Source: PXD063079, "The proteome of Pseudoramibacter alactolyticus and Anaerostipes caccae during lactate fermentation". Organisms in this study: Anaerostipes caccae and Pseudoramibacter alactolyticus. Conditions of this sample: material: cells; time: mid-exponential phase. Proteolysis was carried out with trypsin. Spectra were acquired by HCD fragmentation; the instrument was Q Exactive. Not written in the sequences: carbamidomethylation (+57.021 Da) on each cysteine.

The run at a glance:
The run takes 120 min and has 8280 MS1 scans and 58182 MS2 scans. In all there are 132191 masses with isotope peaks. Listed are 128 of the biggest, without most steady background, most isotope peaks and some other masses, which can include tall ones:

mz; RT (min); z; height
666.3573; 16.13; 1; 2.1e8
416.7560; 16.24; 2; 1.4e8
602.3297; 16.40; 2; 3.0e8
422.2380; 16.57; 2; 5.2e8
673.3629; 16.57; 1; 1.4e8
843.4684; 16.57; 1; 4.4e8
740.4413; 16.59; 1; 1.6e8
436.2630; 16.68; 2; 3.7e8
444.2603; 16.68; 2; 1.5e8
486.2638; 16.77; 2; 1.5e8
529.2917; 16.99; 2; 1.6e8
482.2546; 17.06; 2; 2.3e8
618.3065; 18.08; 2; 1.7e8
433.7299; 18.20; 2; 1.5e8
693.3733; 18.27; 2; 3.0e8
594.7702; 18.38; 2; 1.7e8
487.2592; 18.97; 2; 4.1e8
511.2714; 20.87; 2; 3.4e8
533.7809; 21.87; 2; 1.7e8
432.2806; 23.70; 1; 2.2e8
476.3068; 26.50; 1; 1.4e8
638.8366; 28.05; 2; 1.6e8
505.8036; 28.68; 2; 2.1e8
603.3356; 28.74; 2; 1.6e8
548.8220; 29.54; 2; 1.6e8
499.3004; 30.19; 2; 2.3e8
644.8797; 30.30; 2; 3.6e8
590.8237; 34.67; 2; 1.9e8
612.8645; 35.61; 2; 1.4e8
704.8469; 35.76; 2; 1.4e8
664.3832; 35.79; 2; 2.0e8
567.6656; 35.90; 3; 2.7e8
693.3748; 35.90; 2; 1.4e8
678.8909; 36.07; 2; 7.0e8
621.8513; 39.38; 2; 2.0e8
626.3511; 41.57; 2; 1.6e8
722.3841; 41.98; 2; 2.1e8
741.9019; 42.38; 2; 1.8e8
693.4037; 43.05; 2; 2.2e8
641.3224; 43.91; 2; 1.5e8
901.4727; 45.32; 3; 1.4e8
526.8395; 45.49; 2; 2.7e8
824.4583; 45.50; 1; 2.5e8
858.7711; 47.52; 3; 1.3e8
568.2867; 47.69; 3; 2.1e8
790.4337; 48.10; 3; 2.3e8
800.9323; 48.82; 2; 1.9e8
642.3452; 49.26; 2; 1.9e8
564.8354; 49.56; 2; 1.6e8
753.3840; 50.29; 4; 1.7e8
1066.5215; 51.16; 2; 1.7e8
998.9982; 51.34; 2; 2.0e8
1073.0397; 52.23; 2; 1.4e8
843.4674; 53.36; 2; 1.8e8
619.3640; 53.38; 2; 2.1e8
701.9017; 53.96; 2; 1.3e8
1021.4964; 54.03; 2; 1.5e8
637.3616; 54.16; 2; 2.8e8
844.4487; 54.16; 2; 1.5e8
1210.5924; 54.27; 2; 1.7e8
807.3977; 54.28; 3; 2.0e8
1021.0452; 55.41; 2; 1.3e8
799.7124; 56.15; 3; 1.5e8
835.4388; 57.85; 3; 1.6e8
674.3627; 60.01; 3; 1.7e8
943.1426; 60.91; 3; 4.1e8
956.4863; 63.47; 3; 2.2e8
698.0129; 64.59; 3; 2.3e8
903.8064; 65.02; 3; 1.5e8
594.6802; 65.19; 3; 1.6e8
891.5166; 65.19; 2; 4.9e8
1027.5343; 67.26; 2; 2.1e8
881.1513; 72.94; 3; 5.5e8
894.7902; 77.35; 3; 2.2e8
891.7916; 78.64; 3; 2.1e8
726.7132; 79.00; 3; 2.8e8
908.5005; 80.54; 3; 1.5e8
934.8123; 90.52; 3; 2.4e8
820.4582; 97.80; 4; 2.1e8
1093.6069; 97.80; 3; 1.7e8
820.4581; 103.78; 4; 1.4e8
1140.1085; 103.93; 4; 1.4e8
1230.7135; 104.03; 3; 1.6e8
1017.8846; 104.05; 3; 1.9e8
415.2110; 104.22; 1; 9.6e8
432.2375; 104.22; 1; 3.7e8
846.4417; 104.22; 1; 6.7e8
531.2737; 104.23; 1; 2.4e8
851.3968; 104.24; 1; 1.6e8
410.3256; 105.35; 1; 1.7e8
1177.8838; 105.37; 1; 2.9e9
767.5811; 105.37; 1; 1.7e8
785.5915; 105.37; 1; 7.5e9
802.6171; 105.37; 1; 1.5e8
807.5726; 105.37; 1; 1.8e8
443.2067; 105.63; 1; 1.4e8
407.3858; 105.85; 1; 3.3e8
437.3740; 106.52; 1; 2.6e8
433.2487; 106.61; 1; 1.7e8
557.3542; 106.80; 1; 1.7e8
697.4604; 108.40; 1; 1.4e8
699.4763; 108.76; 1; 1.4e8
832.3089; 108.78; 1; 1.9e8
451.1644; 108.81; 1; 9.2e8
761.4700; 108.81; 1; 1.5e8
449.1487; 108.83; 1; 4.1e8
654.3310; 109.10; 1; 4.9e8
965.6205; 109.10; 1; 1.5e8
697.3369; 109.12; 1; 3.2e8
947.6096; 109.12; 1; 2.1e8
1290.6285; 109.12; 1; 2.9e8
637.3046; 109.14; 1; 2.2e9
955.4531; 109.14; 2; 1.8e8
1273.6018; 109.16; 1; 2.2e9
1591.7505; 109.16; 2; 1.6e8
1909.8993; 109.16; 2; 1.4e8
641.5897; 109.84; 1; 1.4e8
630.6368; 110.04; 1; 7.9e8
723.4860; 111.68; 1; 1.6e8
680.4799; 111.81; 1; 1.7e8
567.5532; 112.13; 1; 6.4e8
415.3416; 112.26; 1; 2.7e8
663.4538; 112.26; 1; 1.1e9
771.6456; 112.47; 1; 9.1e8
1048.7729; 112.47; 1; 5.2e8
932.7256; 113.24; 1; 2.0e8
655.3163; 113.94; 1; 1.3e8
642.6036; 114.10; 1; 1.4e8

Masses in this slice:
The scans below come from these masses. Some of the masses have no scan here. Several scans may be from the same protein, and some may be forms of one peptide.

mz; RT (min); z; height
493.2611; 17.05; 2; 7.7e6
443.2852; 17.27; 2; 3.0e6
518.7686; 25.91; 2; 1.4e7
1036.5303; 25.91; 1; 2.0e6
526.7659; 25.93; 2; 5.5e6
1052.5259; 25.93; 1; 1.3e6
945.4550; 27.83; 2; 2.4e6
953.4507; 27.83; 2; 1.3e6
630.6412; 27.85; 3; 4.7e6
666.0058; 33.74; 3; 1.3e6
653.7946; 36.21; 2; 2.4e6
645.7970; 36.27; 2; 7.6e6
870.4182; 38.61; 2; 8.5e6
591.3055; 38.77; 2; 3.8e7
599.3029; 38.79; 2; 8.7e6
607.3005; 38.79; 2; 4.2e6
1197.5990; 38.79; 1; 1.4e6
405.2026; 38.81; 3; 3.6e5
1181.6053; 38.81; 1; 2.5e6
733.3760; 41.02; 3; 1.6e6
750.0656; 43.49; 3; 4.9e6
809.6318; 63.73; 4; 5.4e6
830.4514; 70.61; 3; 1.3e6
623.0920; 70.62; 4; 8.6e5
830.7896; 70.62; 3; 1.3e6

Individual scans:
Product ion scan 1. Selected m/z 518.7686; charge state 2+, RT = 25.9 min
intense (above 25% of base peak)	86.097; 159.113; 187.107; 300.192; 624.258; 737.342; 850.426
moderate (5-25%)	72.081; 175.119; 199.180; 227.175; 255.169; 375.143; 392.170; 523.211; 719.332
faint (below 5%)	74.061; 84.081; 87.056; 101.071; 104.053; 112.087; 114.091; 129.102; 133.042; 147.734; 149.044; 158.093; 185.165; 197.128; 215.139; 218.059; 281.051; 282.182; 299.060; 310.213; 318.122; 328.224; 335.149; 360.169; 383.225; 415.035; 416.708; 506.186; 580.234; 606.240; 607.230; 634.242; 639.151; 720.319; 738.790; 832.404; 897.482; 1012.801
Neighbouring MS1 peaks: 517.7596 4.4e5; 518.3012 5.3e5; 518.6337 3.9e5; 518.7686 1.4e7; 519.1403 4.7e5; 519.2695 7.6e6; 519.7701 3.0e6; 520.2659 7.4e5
Leading candidate: SVILTMGCR, 99%
Labelled peaks: L/I immonium = 86.10 | a2 = 159.11 | y5 = 624.26 | y6 = 737.34 | b2 = 187.11 | y7 = 850.43 | b3 = 300.19 | y4 = 523.21 | IL-CO internal = 199.18 | y3 = 392.17 | V immonium = 72.08 | y1 = 175.12 | IL internal = 227.18 | y3-NH3 = 375.14 | y6-H2O = 719.33 | y2-NH3 = 318.12 | LT internal = 215.14 | GC internal = 218.06 | y6-NH3 = 720.32 | y5-NH3 = 607.23 | y4-NH3 = 506.19 | y7-H2O^2 = 416.71 | ILT internal = 328.22 | y1-NH3 = 158.09 | C(cam) immonium = 133.04 | y2 = 335.15 | R-NH3 immonium = 112.09 | LT-H2O internal = 197.13 | y6-H2O^2 = 360.17 | M immonium = 104.05 | b3-H2O = 282.18 | T immonium = 74.06 | ILT-H2O internal = 310.21

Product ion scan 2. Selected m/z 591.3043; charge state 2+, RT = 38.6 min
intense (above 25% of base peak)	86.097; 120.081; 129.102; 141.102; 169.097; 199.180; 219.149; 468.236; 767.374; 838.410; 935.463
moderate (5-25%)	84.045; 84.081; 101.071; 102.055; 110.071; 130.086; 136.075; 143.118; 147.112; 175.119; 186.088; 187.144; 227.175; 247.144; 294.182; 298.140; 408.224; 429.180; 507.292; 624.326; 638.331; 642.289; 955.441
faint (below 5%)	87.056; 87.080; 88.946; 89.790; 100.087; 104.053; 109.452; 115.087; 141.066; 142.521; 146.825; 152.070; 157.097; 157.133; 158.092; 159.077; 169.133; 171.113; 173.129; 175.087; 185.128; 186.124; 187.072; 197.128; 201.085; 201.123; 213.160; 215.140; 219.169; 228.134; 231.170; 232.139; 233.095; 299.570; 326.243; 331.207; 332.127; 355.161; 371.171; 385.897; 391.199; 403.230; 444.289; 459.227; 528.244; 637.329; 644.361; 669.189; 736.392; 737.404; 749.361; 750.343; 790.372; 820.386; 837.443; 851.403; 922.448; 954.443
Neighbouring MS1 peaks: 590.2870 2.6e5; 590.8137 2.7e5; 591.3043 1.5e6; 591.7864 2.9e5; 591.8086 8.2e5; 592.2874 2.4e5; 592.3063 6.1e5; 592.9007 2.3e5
Leading candidate: FVPAEMVNFK, 99%
Labelled peaks: F immonium = 120.08 | a2 = 219.15 | y8^2 = 468.24 | y8 = 935.46 | y7 = 838.41 | PA internal = 169.10 | PA-CO internal = 141.10 | y6 = 767.37 | y1-H2O = 129.10 | y3 = 408.22 | PAE internal = 298.14 | y5 = 638.33 | K-NH3 immonium = 84.08 | PAEM internal = 429.18 | b2 = 247.14 | y4 = 507.29 | y1 = 147.11 | y2 = 294.18 | y1-NH3 = 130.09 | E immonium = 102.06 | PAEMVN internal = 642.29 | E-H2O immonium = 84.05 | N immonium = 87.06 | y8-H2O^2 = 459.23 | M immonium = 104.05 | PAEMV internal = 528.24 | AE internal = 201.09 | y3-NH3 = 391.20 | y6-H2O = 749.36 | y6-NH3 = 750.34 | AEM internal = 332.13 | VP internal = 197.13 | VP-CO internal = 169.13

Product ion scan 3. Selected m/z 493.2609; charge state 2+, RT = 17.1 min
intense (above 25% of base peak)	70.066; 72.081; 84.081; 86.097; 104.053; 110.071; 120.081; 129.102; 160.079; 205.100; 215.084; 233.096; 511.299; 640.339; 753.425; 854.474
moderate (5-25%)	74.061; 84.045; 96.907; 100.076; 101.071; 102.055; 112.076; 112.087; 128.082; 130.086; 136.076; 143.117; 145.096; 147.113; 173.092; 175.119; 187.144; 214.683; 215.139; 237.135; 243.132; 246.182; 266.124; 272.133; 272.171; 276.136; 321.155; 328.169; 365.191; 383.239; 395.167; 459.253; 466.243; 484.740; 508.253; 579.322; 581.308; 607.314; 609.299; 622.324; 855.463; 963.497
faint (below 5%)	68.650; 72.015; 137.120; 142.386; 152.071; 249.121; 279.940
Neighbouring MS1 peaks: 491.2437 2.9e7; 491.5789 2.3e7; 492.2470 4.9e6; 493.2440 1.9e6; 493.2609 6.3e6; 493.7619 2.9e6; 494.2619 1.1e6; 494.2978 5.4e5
Leading candidate: MTLEGAHVK, 99%
Labelled peaks: M immonium = 104.05 | L/I immonium = 86.10 | y7 = 753.43 | a2 = 205.10 | y6 = 640.34 | K-NH3 immonium = 84.08 | y5 = 511.30 | H immonium = 110.07 | b2-H2O = 215.08 | y8 = 854.47 | b2 = 233.10 | y1-H2O = 129.10 | V immonium = 72.08 | y6-H2O = 622.32 | TL-CO internal = 187.14 | y3 = 383.24 | GAH internal = 266.12 | y1 = 147.11 | HV internal = 237.14 | E-H2O immonium = 84.05 | T immonium = 74.06 | TL internal = 215.14 | E immonium = 102.06 | EGAH internal = 395.17 | b3-H2O = 328.17 | y2 = 246.18 | y1-NH3 = 130.09 | LE internal = 243.13 | GAHV internal = 365.19

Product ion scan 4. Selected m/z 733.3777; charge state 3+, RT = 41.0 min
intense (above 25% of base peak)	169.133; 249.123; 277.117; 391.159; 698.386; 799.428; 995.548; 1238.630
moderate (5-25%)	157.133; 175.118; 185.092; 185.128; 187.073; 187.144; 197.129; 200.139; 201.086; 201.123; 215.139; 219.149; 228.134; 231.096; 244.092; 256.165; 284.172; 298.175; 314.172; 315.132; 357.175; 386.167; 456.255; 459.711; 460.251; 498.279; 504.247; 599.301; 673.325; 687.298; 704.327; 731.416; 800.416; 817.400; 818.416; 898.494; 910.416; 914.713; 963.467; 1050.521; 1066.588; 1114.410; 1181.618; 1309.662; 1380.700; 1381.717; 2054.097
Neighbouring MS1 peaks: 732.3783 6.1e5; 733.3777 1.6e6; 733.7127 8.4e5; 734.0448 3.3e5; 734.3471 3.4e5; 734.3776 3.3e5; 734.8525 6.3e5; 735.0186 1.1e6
Leading candidate: FENLEAIAAGDAPVTTEAIHK via the M+1 peak, 99%
Labelled peaks: y9 = 995.55 | y7 = 799.43 | b3 = 391.16 | b2 = 277.12 | y12 = 1238.63 | a2 = 249.12 | PV-CO internal = 169.13 | y6 = 698.39 | b6 = 704.33 | EN internal = 244.09 | y10 = 1066.59 | AI internal = 185.13 | NL internal = 228.13 | y2 = 284.17 | y8 = 898.49 | NL-CO internal = 200.14 | y14 = 1380.70 | y13 = 1309.66 | y11 = 1181.62 | b7 = 817.40 | AIA internal = 256.17 | VT internal = 201.12 | EA internal = 201.09 | b4 = 504.25 | PV internal = 197.13 | y9^2 = 498.28 | b6-NH3 = 687.30 | PVTTEA internal = 599.30 | ENL internal = 357.18 | PVT internal = 298.18 | LEA internal = 314.17 | TE internal = 231.10 | DA internal = 187.07 | AI-CO internal = 157.13

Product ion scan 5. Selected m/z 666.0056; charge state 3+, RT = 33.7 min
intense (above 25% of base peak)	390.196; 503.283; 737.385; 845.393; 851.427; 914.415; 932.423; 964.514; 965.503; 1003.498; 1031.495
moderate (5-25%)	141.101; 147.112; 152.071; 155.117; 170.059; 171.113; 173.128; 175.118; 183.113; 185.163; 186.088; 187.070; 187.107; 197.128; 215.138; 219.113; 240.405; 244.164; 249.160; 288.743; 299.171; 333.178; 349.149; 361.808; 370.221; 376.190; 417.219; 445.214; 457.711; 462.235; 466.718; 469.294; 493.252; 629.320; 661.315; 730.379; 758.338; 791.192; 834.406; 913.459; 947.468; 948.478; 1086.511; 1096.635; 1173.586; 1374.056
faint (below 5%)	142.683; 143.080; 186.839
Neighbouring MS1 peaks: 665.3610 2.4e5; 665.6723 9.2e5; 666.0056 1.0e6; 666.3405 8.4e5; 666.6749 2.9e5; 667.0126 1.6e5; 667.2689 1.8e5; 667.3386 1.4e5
Leading candidate: VRNVCTDSVINAYIGGEK via the M+1 peak, 99%
Labelled peaks: y8 = 851.43 | b9 = 1031.50 | b8 = 932.42 | y4 = 390.20 | y7 = 737.39 | y9 = 964.51 | b8-H2O = 914.42 | b7 = 845.39 | a9 = 1003.50 | y5 = 503.28 | b5 = 629.32 | b4 = 469.29 | y8-NH3 = 834.41 | y17^2 = 948.48 | NA internal = 186.09 | INA internal = 299.17 | NAY internal = 349.15 | y1 = 147.11 | b8-H2O^2 = 457.71 | y3 = 333.18 | b3 = 370.22 | INAY internal = 462.24 | b8^2 = 466.72 | GE internal = 187.07 | IG internal = 171.11 | SV internal = 187.11

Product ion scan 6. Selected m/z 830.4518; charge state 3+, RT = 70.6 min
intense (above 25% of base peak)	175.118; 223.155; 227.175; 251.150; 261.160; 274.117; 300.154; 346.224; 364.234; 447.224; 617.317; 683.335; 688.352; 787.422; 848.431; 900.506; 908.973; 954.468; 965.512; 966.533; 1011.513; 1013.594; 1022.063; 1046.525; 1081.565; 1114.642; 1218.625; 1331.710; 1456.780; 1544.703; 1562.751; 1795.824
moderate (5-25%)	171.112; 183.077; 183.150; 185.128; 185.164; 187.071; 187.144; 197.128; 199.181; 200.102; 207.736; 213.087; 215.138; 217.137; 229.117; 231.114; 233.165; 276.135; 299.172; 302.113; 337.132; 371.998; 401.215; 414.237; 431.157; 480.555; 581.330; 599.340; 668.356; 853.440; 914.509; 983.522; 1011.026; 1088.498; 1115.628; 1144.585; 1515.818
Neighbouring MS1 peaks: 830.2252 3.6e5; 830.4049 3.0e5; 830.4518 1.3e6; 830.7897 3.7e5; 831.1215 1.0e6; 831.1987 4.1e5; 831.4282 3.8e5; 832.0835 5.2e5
Leading candidate: ADLFILETAAILHDIGIHQAEAK, 99%
Labelled peaks: b3 = 300.15 | y11 = 1218.63 | ILH internal = 364.23 | y17^2 = 908.97 | y12 = 1331.71 | y9 = 966.53 | y19^2 = 1022.06 | y18^2 = 965.51 | y6 = 683.34 | y10 = 1081.57 | b4 = 447.22 | y14 = 1515.82 | y8 = 853.44 | b2 = 187.07

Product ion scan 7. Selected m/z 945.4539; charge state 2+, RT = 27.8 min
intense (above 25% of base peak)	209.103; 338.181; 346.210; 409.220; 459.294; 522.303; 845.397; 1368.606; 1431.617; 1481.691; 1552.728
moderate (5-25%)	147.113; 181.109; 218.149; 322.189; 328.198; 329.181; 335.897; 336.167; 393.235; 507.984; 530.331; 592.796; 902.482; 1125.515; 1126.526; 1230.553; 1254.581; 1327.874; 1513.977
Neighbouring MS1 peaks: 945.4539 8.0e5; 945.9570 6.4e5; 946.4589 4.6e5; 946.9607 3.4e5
Leading candidate: TVHAINEEDGYMALQAK, 99%
Labelled peaks: b3 = 338.18 | y12 = 1368.61 | b4 = 409.22 | y15^2 = 845.40 | y14 = 1552.73 | y13 = 1481.69 | HA internal = 209.10 | y4 = 459.29 | b5 = 522.30 | y3 = 346.21 | b13 = 1431.62 | y3-NH3 = 329.18 | y3-H2O = 328.20 | y10 iso1 = 1126.53 | y10 = 1125.52 | y5 = 530.33 | y1 = 147.11 | HAI internal = 322.19 | y2 = 218.15 | HA-CO internal = 181.11

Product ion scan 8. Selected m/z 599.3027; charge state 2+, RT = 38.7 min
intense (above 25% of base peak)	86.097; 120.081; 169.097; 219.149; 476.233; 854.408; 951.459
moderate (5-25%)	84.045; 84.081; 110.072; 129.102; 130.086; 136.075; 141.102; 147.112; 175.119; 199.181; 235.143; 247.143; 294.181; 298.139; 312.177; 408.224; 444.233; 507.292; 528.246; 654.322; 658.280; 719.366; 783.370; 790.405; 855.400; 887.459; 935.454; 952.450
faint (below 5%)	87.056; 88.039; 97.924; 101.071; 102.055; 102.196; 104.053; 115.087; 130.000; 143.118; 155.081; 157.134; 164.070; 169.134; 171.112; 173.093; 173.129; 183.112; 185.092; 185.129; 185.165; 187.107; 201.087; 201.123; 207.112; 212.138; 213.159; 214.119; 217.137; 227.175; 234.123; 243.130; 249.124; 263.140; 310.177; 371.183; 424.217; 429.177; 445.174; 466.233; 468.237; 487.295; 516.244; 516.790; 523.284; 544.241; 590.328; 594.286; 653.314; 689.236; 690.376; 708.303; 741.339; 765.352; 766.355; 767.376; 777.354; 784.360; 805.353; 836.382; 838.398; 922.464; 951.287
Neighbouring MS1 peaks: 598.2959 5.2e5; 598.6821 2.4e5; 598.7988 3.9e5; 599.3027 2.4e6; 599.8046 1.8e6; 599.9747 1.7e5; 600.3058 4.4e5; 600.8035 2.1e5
Against scan 2, this peptide measures about 16.00 Da heavier. Shared peaks include that scan's b2, y1, y2, y3 and y4. Shifted by that mass, divided by the ion's charge: scan 2's y5 to 654.32, y6 to 783.37, y7 to 854.41, y8 to 951.46, y8^2 to 476.23.
Leading candidate: FVPAEM[+15.9949]VNFK, 99%
Labelled peaks: F immonium = 120.08 | a2 = 219.15 | y8^2 = 476.23 | PA internal = 169.10 | y8 = 951.46 | y7 = 854.41 | y1-H2O = 129.10 | PA-CO internal = 141.10 | y8-CH4SO = 887.46 | y6 = 783.37 | y8-CH4SO^2 = 444.23 | y1 = 147.11 | PAE internal = 298.14 | b2 = 247.14 | K-NH3 immonium = 84.08 | y3 = 408.22 | y1-NH3 = 130.09 | y7-CH4SO = 790.41 | y4 = 507.29 | y2 = 294.18 | E-H2O immonium = 84.05 | y6-CH4SO = 719.37 | y5 = 654.32 | E immonium = 102.06 | PAEM[+15.9949] internal = 445.17 | N immonium = 87.06 | PAEM[+15.9949]V internal = 544.24 | y5-CH4SO = 590.33 | AE-CO internal = 173.09 | AE internal = 201.09 | y6-H2O = 765.35 | VN internal = 214.12 | M immonium = 104.05

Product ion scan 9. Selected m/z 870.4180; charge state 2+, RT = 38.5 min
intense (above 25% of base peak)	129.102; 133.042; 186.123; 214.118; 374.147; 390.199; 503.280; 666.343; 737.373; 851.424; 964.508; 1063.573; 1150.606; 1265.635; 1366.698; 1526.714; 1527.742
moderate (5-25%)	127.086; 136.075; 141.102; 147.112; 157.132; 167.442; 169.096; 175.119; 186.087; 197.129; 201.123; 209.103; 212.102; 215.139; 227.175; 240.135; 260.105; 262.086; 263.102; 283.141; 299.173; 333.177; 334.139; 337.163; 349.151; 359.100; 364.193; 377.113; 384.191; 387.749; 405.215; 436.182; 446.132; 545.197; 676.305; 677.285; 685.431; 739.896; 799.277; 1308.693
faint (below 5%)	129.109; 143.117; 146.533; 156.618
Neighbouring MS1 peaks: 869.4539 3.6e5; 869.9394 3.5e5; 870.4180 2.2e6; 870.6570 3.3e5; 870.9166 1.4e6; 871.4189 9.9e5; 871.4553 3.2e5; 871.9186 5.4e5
Leading candidate: NVCTDSVINAYIGGEK, 99%
Labelled peaks: a2 = 186.12 | y9 = 964.51 | y8 = 851.42 | y4 = 390.20 | y14 = 1526.71 | y13 = 1366.70 | b2 = 214.12 | y5 = 503.28 | y12 = 1265.64 | y11 = 1150.61 | b3 = 374.15 | y6 = 666.34 | y10 = 1063.57 | y1-H2O = 129.10 | y7 = 737.37 | C(cam) immonium = 133.04 | CTD internal = 377.11 | Y immonium = 136.08 | CT internal = 262.09 | NA internal = 186.09 | AYIG internal = 405.22 | NAY internal = 349.15 | y3 = 333.18 | CTD-H2O internal = 359.10 | INA internal = 299.17 | y1 = 147.11 | VC internal = 260.11

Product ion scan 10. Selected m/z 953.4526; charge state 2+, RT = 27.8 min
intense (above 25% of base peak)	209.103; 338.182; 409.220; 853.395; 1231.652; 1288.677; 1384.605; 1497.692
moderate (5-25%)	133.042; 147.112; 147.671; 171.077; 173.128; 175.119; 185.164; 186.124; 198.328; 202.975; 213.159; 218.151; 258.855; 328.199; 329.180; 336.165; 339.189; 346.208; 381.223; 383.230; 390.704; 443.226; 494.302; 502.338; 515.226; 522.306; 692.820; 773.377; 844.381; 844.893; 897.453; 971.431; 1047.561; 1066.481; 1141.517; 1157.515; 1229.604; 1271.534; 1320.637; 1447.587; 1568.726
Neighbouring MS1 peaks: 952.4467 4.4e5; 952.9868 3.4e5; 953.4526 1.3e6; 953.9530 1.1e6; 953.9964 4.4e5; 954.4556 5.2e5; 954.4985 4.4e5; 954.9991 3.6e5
Compared with scan 7, this peptide measures about 16.00 Da heavier. Shared peaks include scan 7's b3, b4, b5, y1, y2 and y3. Moved by the same mass, divided by the ion's charge: that scan's y10 to 1141.52, y12 to 1384.61, y13 to 1497.69, y14 to 1568.73, y15^2 to 853.40.
Leading candidate: TVHAINEEDGYM[+15.9949]ALQAK, 99%
Labelled peaks: b3 = 338.18 | b4 = 409.22 | y12 = 1384.61 | y15^2 = 853.40 | y13 = 1497.69 | HA internal = 209.10 | b5 = 522.31 | y2 = 218.15 | y8 = 897.45 | y14 = 1568.73 | b15^2 = 844.89 | y3 = 346.21 | y10 = 1141.52 | y1 = 147.11 | y15-H2O^2 = 844.38 | y3-NH3 = 329.18 | b10 = 1066.48 | y3-H2O = 328.20 | a4 = 381.22 | a2 = 173.13

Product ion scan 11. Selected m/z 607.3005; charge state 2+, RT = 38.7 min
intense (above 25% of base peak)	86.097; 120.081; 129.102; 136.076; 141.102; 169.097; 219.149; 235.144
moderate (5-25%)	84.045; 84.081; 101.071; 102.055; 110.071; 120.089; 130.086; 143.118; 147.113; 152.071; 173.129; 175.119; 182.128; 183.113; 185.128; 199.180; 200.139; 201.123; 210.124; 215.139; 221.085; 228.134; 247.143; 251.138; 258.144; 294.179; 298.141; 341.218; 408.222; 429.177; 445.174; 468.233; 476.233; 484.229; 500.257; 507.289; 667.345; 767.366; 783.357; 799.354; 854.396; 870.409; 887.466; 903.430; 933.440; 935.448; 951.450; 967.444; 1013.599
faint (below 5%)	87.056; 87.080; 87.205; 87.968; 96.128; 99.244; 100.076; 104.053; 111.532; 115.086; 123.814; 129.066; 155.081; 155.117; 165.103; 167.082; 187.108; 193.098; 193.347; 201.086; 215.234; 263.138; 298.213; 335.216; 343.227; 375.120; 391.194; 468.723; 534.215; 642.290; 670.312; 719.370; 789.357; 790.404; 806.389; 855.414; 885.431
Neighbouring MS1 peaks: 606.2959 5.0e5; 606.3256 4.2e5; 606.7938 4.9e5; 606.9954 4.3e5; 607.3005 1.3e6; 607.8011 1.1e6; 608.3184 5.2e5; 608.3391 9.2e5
Relative to scan 2, the neutral mass is about 31.99 Da heavier. Recurring here: that scan's b2, y1, y2, y3 and y4. Shifted by that mass, divided by the ion's charge: scan 2's y5 to 670.31, y6 to 799.35, y7 to 870.41, y8 to 967.44, y8^2 to 484.23.
Leading candidate: FVPAEM[+31.9898]VNFK, 90%
Labelled peaks: F immonium = 120.08 | a2 = 219.15 | y1-H2O = 129.10 | y8^2 = 484.23 | PAE internal = 298.14 | y1 = 147.11 | K-NH3 immonium = 84.08 | b2 = 247.14 | y7 = 870.41 | E-H2O immonium = 84.05 | y8 = 967.44 | y3 = 408.22 | y2 = 294.18 | y6 = 799.35 | E immonium = 102.06 | y1-NH3 = 130.09 | y4 = 507.29 | b7 = 806.39 | y3-NH3 = 391.19 | M immonium = 104.05 | N immonium = 87.06 | y5 = 670.31

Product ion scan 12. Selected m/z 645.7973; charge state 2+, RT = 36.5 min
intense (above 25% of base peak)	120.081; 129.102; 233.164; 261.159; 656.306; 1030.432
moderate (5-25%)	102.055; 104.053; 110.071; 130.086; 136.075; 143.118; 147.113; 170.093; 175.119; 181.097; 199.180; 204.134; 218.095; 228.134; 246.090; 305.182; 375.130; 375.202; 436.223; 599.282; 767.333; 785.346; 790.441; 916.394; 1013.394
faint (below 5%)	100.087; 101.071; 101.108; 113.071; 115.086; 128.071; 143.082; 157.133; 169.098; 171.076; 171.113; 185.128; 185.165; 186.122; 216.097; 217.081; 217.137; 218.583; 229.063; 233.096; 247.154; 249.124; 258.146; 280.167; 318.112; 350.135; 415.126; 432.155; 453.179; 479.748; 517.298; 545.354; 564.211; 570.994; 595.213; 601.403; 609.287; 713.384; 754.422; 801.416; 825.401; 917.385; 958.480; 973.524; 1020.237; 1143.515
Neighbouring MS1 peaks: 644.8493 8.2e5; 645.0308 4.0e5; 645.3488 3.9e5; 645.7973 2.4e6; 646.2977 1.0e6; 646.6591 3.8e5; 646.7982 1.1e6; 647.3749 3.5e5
Leading candidate: FINMEGYMTGK, 99%
Labelled peaks: F immonium = 120.08 | a2 = 233.16 | y9 = 1030.43 | y1-H2O = 129.10 | y6 = 656.31 | b2 = 261.16 | y3 = 305.18 | y7 = 785.35 | y1 = 147.11 | y4 = 436.22 | y8 = 916.39 | b3 = 375.20 | y2 = 204.13 | Y immonium = 136.08 | y1-NH3 = 130.09 | y5 = 599.28 | NM-CO internal = 218.10 | M immonium = 104.05 | E immonium = 102.06 | y7-H2O = 767.33 | IN internal = 228.13 | NM internal = 246.09 | NME internal = 375.13 | K immonium = 101.11 | NMEG internal = 432.16 | MT internal = 233.10 | y10 = 1143.52 | MEG internal = 318.11 | GYMT internal = 453.18 | y2-H2O = 186.12 | EGY internal = 350.14

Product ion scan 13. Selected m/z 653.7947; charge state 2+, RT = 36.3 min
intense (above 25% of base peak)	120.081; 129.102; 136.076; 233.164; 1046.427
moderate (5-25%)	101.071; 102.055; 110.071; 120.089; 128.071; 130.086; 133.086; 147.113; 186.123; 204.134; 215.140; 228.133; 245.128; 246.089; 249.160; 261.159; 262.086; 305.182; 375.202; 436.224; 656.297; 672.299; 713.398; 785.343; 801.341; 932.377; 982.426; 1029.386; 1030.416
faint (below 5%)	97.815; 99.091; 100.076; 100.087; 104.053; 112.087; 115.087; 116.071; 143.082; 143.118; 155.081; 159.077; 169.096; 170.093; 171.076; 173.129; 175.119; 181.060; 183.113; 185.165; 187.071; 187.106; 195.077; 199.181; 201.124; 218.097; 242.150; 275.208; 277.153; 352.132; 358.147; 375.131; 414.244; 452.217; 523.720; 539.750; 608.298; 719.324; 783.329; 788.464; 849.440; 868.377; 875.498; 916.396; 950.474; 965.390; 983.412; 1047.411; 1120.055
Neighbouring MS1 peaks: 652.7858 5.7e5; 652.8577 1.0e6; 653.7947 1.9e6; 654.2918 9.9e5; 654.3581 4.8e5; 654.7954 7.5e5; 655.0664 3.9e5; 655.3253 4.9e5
Against scan 12, the neutral mass is about 15.99 Da heavier. Recurring here: that scan's b2, b3, y1, y2 and y3. Shifted by that mass: scan 12's y4 to 452.22, y6 to 672.30, y7 to 801.34, y8 to 932.38, y9 to 1046.43.
Leading candidate: FINMEGYM[+15.9949]TGK, 95%
Labelled peaks: F immonium = 120.08 | a2 = 233.16 | y1-H2O = 129.10 | y9 = 1046.43 | Y immonium = 136.08 | y1 = 147.11 | y3 = 305.18 | b2 = 261.16 | y9-CH4SO = 982.43 | y6 = 672.30 | E immonium = 102.06 | y8 = 932.38 | y1-NH3 = 130.09 | b3 = 375.20 | y2 = 204.13 | y7 = 801.34 | NM internal = 246.09 | y2-H2O = 186.12 | IN internal = 228.13 | y4 = 452.22 | NME internal = 375.13 | EG internal = 187.07 | NM-CO internal = 218.10 | y9^2 = 523.72 | y7-H2O = 783.33 | M immonium = 104.05 | TG internal = 159.08 | y2-NH3 = 187.11

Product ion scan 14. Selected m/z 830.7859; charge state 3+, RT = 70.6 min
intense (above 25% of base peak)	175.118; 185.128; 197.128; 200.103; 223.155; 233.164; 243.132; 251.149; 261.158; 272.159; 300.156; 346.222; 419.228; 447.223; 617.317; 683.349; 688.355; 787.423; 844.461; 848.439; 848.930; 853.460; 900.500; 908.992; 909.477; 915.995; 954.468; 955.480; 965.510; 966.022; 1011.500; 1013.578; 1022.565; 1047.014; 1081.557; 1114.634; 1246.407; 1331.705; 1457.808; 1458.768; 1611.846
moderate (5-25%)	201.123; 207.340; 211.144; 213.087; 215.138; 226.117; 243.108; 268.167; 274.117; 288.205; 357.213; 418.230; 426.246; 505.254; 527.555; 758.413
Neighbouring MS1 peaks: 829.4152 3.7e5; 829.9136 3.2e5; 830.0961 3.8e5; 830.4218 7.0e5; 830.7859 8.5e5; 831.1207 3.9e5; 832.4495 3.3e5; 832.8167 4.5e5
Leading candidate: ADLFILETAAILHDIGIHQAEAK via the M+1 peak, 99%
Labelled peaks: b3 = 300.16 | a4 = 419.23 | y17^2 = 908.99 | y6 = 683.35 | b4 = 447.22 | y12 = 1331.71 | y16^2 = 844.46 | y10 = 1081.56 | y18^2 = 965.51 | a3 = 272.16 | y8 = 853.46 | y2-NH3 = 201.12 | y14^2 = 758.41 | y4 = 418.23 | TAAI internal = 357.21

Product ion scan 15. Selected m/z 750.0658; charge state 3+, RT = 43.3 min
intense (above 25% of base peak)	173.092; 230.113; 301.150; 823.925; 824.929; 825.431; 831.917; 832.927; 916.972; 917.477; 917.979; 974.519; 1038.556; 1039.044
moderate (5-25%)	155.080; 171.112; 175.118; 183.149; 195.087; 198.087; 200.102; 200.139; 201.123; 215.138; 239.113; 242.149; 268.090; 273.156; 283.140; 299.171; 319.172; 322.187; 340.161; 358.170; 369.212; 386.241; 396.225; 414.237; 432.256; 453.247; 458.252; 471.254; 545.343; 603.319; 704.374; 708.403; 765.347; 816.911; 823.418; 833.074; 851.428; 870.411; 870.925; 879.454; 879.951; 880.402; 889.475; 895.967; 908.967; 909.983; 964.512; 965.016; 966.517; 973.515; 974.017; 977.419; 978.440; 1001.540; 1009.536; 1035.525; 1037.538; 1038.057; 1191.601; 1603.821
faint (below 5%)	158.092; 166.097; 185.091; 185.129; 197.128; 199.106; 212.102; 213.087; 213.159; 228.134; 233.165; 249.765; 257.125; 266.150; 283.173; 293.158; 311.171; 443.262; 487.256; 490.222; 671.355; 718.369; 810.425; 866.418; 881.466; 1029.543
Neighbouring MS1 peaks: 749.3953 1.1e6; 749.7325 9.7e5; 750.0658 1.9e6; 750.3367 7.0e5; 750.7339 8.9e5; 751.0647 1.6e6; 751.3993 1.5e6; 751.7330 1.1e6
Leading candidate: TAGAIGIP[+15.9949]GFRPSGVFTAGTAQR, 70%
Labelled peaks: y16^2 = 832.93 | y18^2 = 917.98 | b3 = 230.11 | b4 = 301.15 | y21^2 = 1038.56 | y19^2 = 974.52 | b2 = 173.09 | y16-H2O^2 = 823.93 | b6 = 471.25 | a4 = 273.16 | b21^2 iso1 = 974.02 | y12 = 1191.60 | y17^2 = 889.48 | b6-H2O = 453.25 | y1 = 175.12 | b4-H2O = 283.14 | GAIG internal = 299.17 | b21-H2O^2 iso1 = 965.02 | b22^2 = 1037.54 | b21^2 = 973.52 | y7 = 704.37 | y18-H2O^2 = 908.97 | b5 = 414.24 | y8 = 851.43 | GFRP internal = 458.25 | b21-H2O^2 = 964.51 | a5 = 386.24 | GAI internal = 242.15 | b2-H2O = 155.08 | b5-H2O = 396.23 | y6 = 603.32 | GTAQ internal = 358.17 | IG internal = 171.11 | AQ internal = 200.10 | y20-NH3^2 = 1001.54 | PS internal = 185.09 | y21-H2O^2 = 1029.54 | b3-H2O = 212.10 | a6 = 443.26 | y1-NH3 = 158.09 | y6-H2O^2 = 293.16 | AI internal = 185.13

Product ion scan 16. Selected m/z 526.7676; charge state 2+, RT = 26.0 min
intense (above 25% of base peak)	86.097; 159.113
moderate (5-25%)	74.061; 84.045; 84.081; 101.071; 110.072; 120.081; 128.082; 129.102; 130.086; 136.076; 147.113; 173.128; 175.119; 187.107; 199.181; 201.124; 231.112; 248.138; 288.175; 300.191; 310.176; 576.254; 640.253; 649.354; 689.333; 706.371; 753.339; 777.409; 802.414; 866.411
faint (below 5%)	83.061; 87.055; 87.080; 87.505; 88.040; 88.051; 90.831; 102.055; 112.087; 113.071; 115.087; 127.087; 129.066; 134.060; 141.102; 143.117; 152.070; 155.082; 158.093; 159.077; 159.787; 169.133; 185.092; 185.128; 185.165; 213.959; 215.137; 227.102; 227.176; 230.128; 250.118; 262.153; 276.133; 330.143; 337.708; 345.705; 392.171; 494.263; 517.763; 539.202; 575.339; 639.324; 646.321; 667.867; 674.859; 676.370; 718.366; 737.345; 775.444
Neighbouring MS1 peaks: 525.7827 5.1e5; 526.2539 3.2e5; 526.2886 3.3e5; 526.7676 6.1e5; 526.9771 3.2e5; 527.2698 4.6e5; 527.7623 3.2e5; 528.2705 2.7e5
Compared with scan 1, this peptide measures about 16.00 Da heavier. The peaks in common include that scan's b2, b3, y1 and y3. Moved by the same mass: that scan's y4 to 539.20, y5 to 640.25, y6 to 753.34, y7 to 866.41.
Leading candidate: SVILTM[+15.9949]GCR, 99%
Labelled peaks: L/I immonium = 86.10 | a2 = 159.11 | b2 = 187.11 | y1 = 175.12 | y5 = 640.25 | y6 = 753.34 | y5-CH4SO = 576.25 | b3 = 300.19 | y7 = 866.41 | T immonium = 74.06 | R-NH3 immonium = 112.09 | y3 = 392.17 | parent-H2O^2 = 517.76 | y4 = 539.20 | y1-NH3 = 158.09

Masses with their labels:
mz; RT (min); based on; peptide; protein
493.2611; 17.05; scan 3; MTLEGAHVK; Pyridine nucleotide-disulfide oxidoreductase (E6MJW2)
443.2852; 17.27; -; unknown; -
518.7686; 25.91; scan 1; SVILTMGCR; Pyridine nucleotide-disulfide oxidoreductase (E6MJW2)
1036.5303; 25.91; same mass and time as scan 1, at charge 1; SVILTMGCR; Pyridine nucleotide-disulfide oxidoreductase (E6MJW2)
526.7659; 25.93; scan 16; SVILTM[+15.9949]GCR; Pyridine nucleotide-disulfide oxidoreductase (E6MJW2)
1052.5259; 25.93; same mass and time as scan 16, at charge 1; SVILTM[+15.9949]GCR; Pyridine nucleotide-disulfide oxidoreductase (E6MJW2)
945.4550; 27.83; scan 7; TVHAINEEDGYMALQAK; Pyridine nucleotide-disulfide oxidoreductase (E6MJW2)
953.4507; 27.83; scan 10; TVHAINEEDGYM[+15.9949]ALQAK; Pyridine nucleotide-disulfide oxidoreductase (E6MJW2)
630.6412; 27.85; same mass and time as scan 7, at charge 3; TVHAINEEDGYMALQAK; Pyridine nucleotide-disulfide oxidoreductase (E6MJW2)
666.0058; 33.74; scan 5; VRNVCTDSVINAYIGGEK via the M+1 peak; Pyridine nucleotide-disulfide oxidoreductase (E6MJW2)
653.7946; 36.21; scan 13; FINMEGYM[+15.9949]TGK; Pyridine nucleotide-disulfide oxidoreductase (E6MJW2)
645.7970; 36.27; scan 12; FINMEGYMTGK; Pyridine nucleotide-disulfide oxidoreductase (E6MJW2)
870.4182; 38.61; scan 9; NVCTDSVINAYIGGEK; Pyridine nucleotide-disulfide oxidoreductase (E6MJW2)
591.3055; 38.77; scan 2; FVPAEMVNFK; Pyridine nucleotide-disulfide oxidoreductase (E6MJW2)
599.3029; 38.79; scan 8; FVPAEM[+15.9949]VNFK; Pyridine nucleotide-disulfide oxidoreductase (E6MJW2)
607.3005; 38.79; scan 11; FVPAEM[+31.9898]VNFK; Pyridine nucleotide-disulfide oxidoreductase (E6MJW2)
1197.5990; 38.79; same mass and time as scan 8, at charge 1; FVPAEM[+15.9949]VNFK; Pyridine nucleotide-disulfide oxidoreductase (E6MJW2)
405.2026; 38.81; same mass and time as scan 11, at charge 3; FVPAEM[+31.9898]VNFK; Pyridine nucleotide-disulfide oxidoreductase (E6MJW2)
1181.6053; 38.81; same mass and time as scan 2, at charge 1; FVPAEMVNFK; Pyridine nucleotide-disulfide oxidoreductase (E6MJW2)
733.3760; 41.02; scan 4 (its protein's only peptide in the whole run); FENLEAIAAGDAPVTTEAIHK via the M+1 peak; Phospholipase C/D domain-containing protein (E6MGR7) (rests on one peptide)
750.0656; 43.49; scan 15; TAGAIGIP[+15.9949]GFRPSGVFTAGTAQR (uncertain); Pyridine nucleotide-disulfide oxidoreductase (E6MJW2), if the peptide is right
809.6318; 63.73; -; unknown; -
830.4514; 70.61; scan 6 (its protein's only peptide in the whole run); ADLFILETAAILHDIGIHQAEAK; HD domain-containing protein (E6MIF8) (rests on one peptide)
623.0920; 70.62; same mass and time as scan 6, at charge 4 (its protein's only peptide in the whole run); ADLFILETAAILHDIGIHQAEAK; HD domain-containing protein (E6MIF8) (rests on one peptide)
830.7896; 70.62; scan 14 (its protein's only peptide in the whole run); ADLFILETAAILHDIGIHQAEAK via the M+1 peak; HD domain-containing protein (E6MIF8) (rests on one peptide)

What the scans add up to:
- Scans 1, 2, 3, 5, 7, 8, 9, 10, 11, 12, 13 and 16: 7 peptides of Pyridine nucleotide-disulfide oxidoreductase (HMP0721_2297, E6MJW2). These scans cover residues 95-120, 146-156, 174-182, 363-380 and 389-398 of its 422 residues. Scan 15 may belong here too.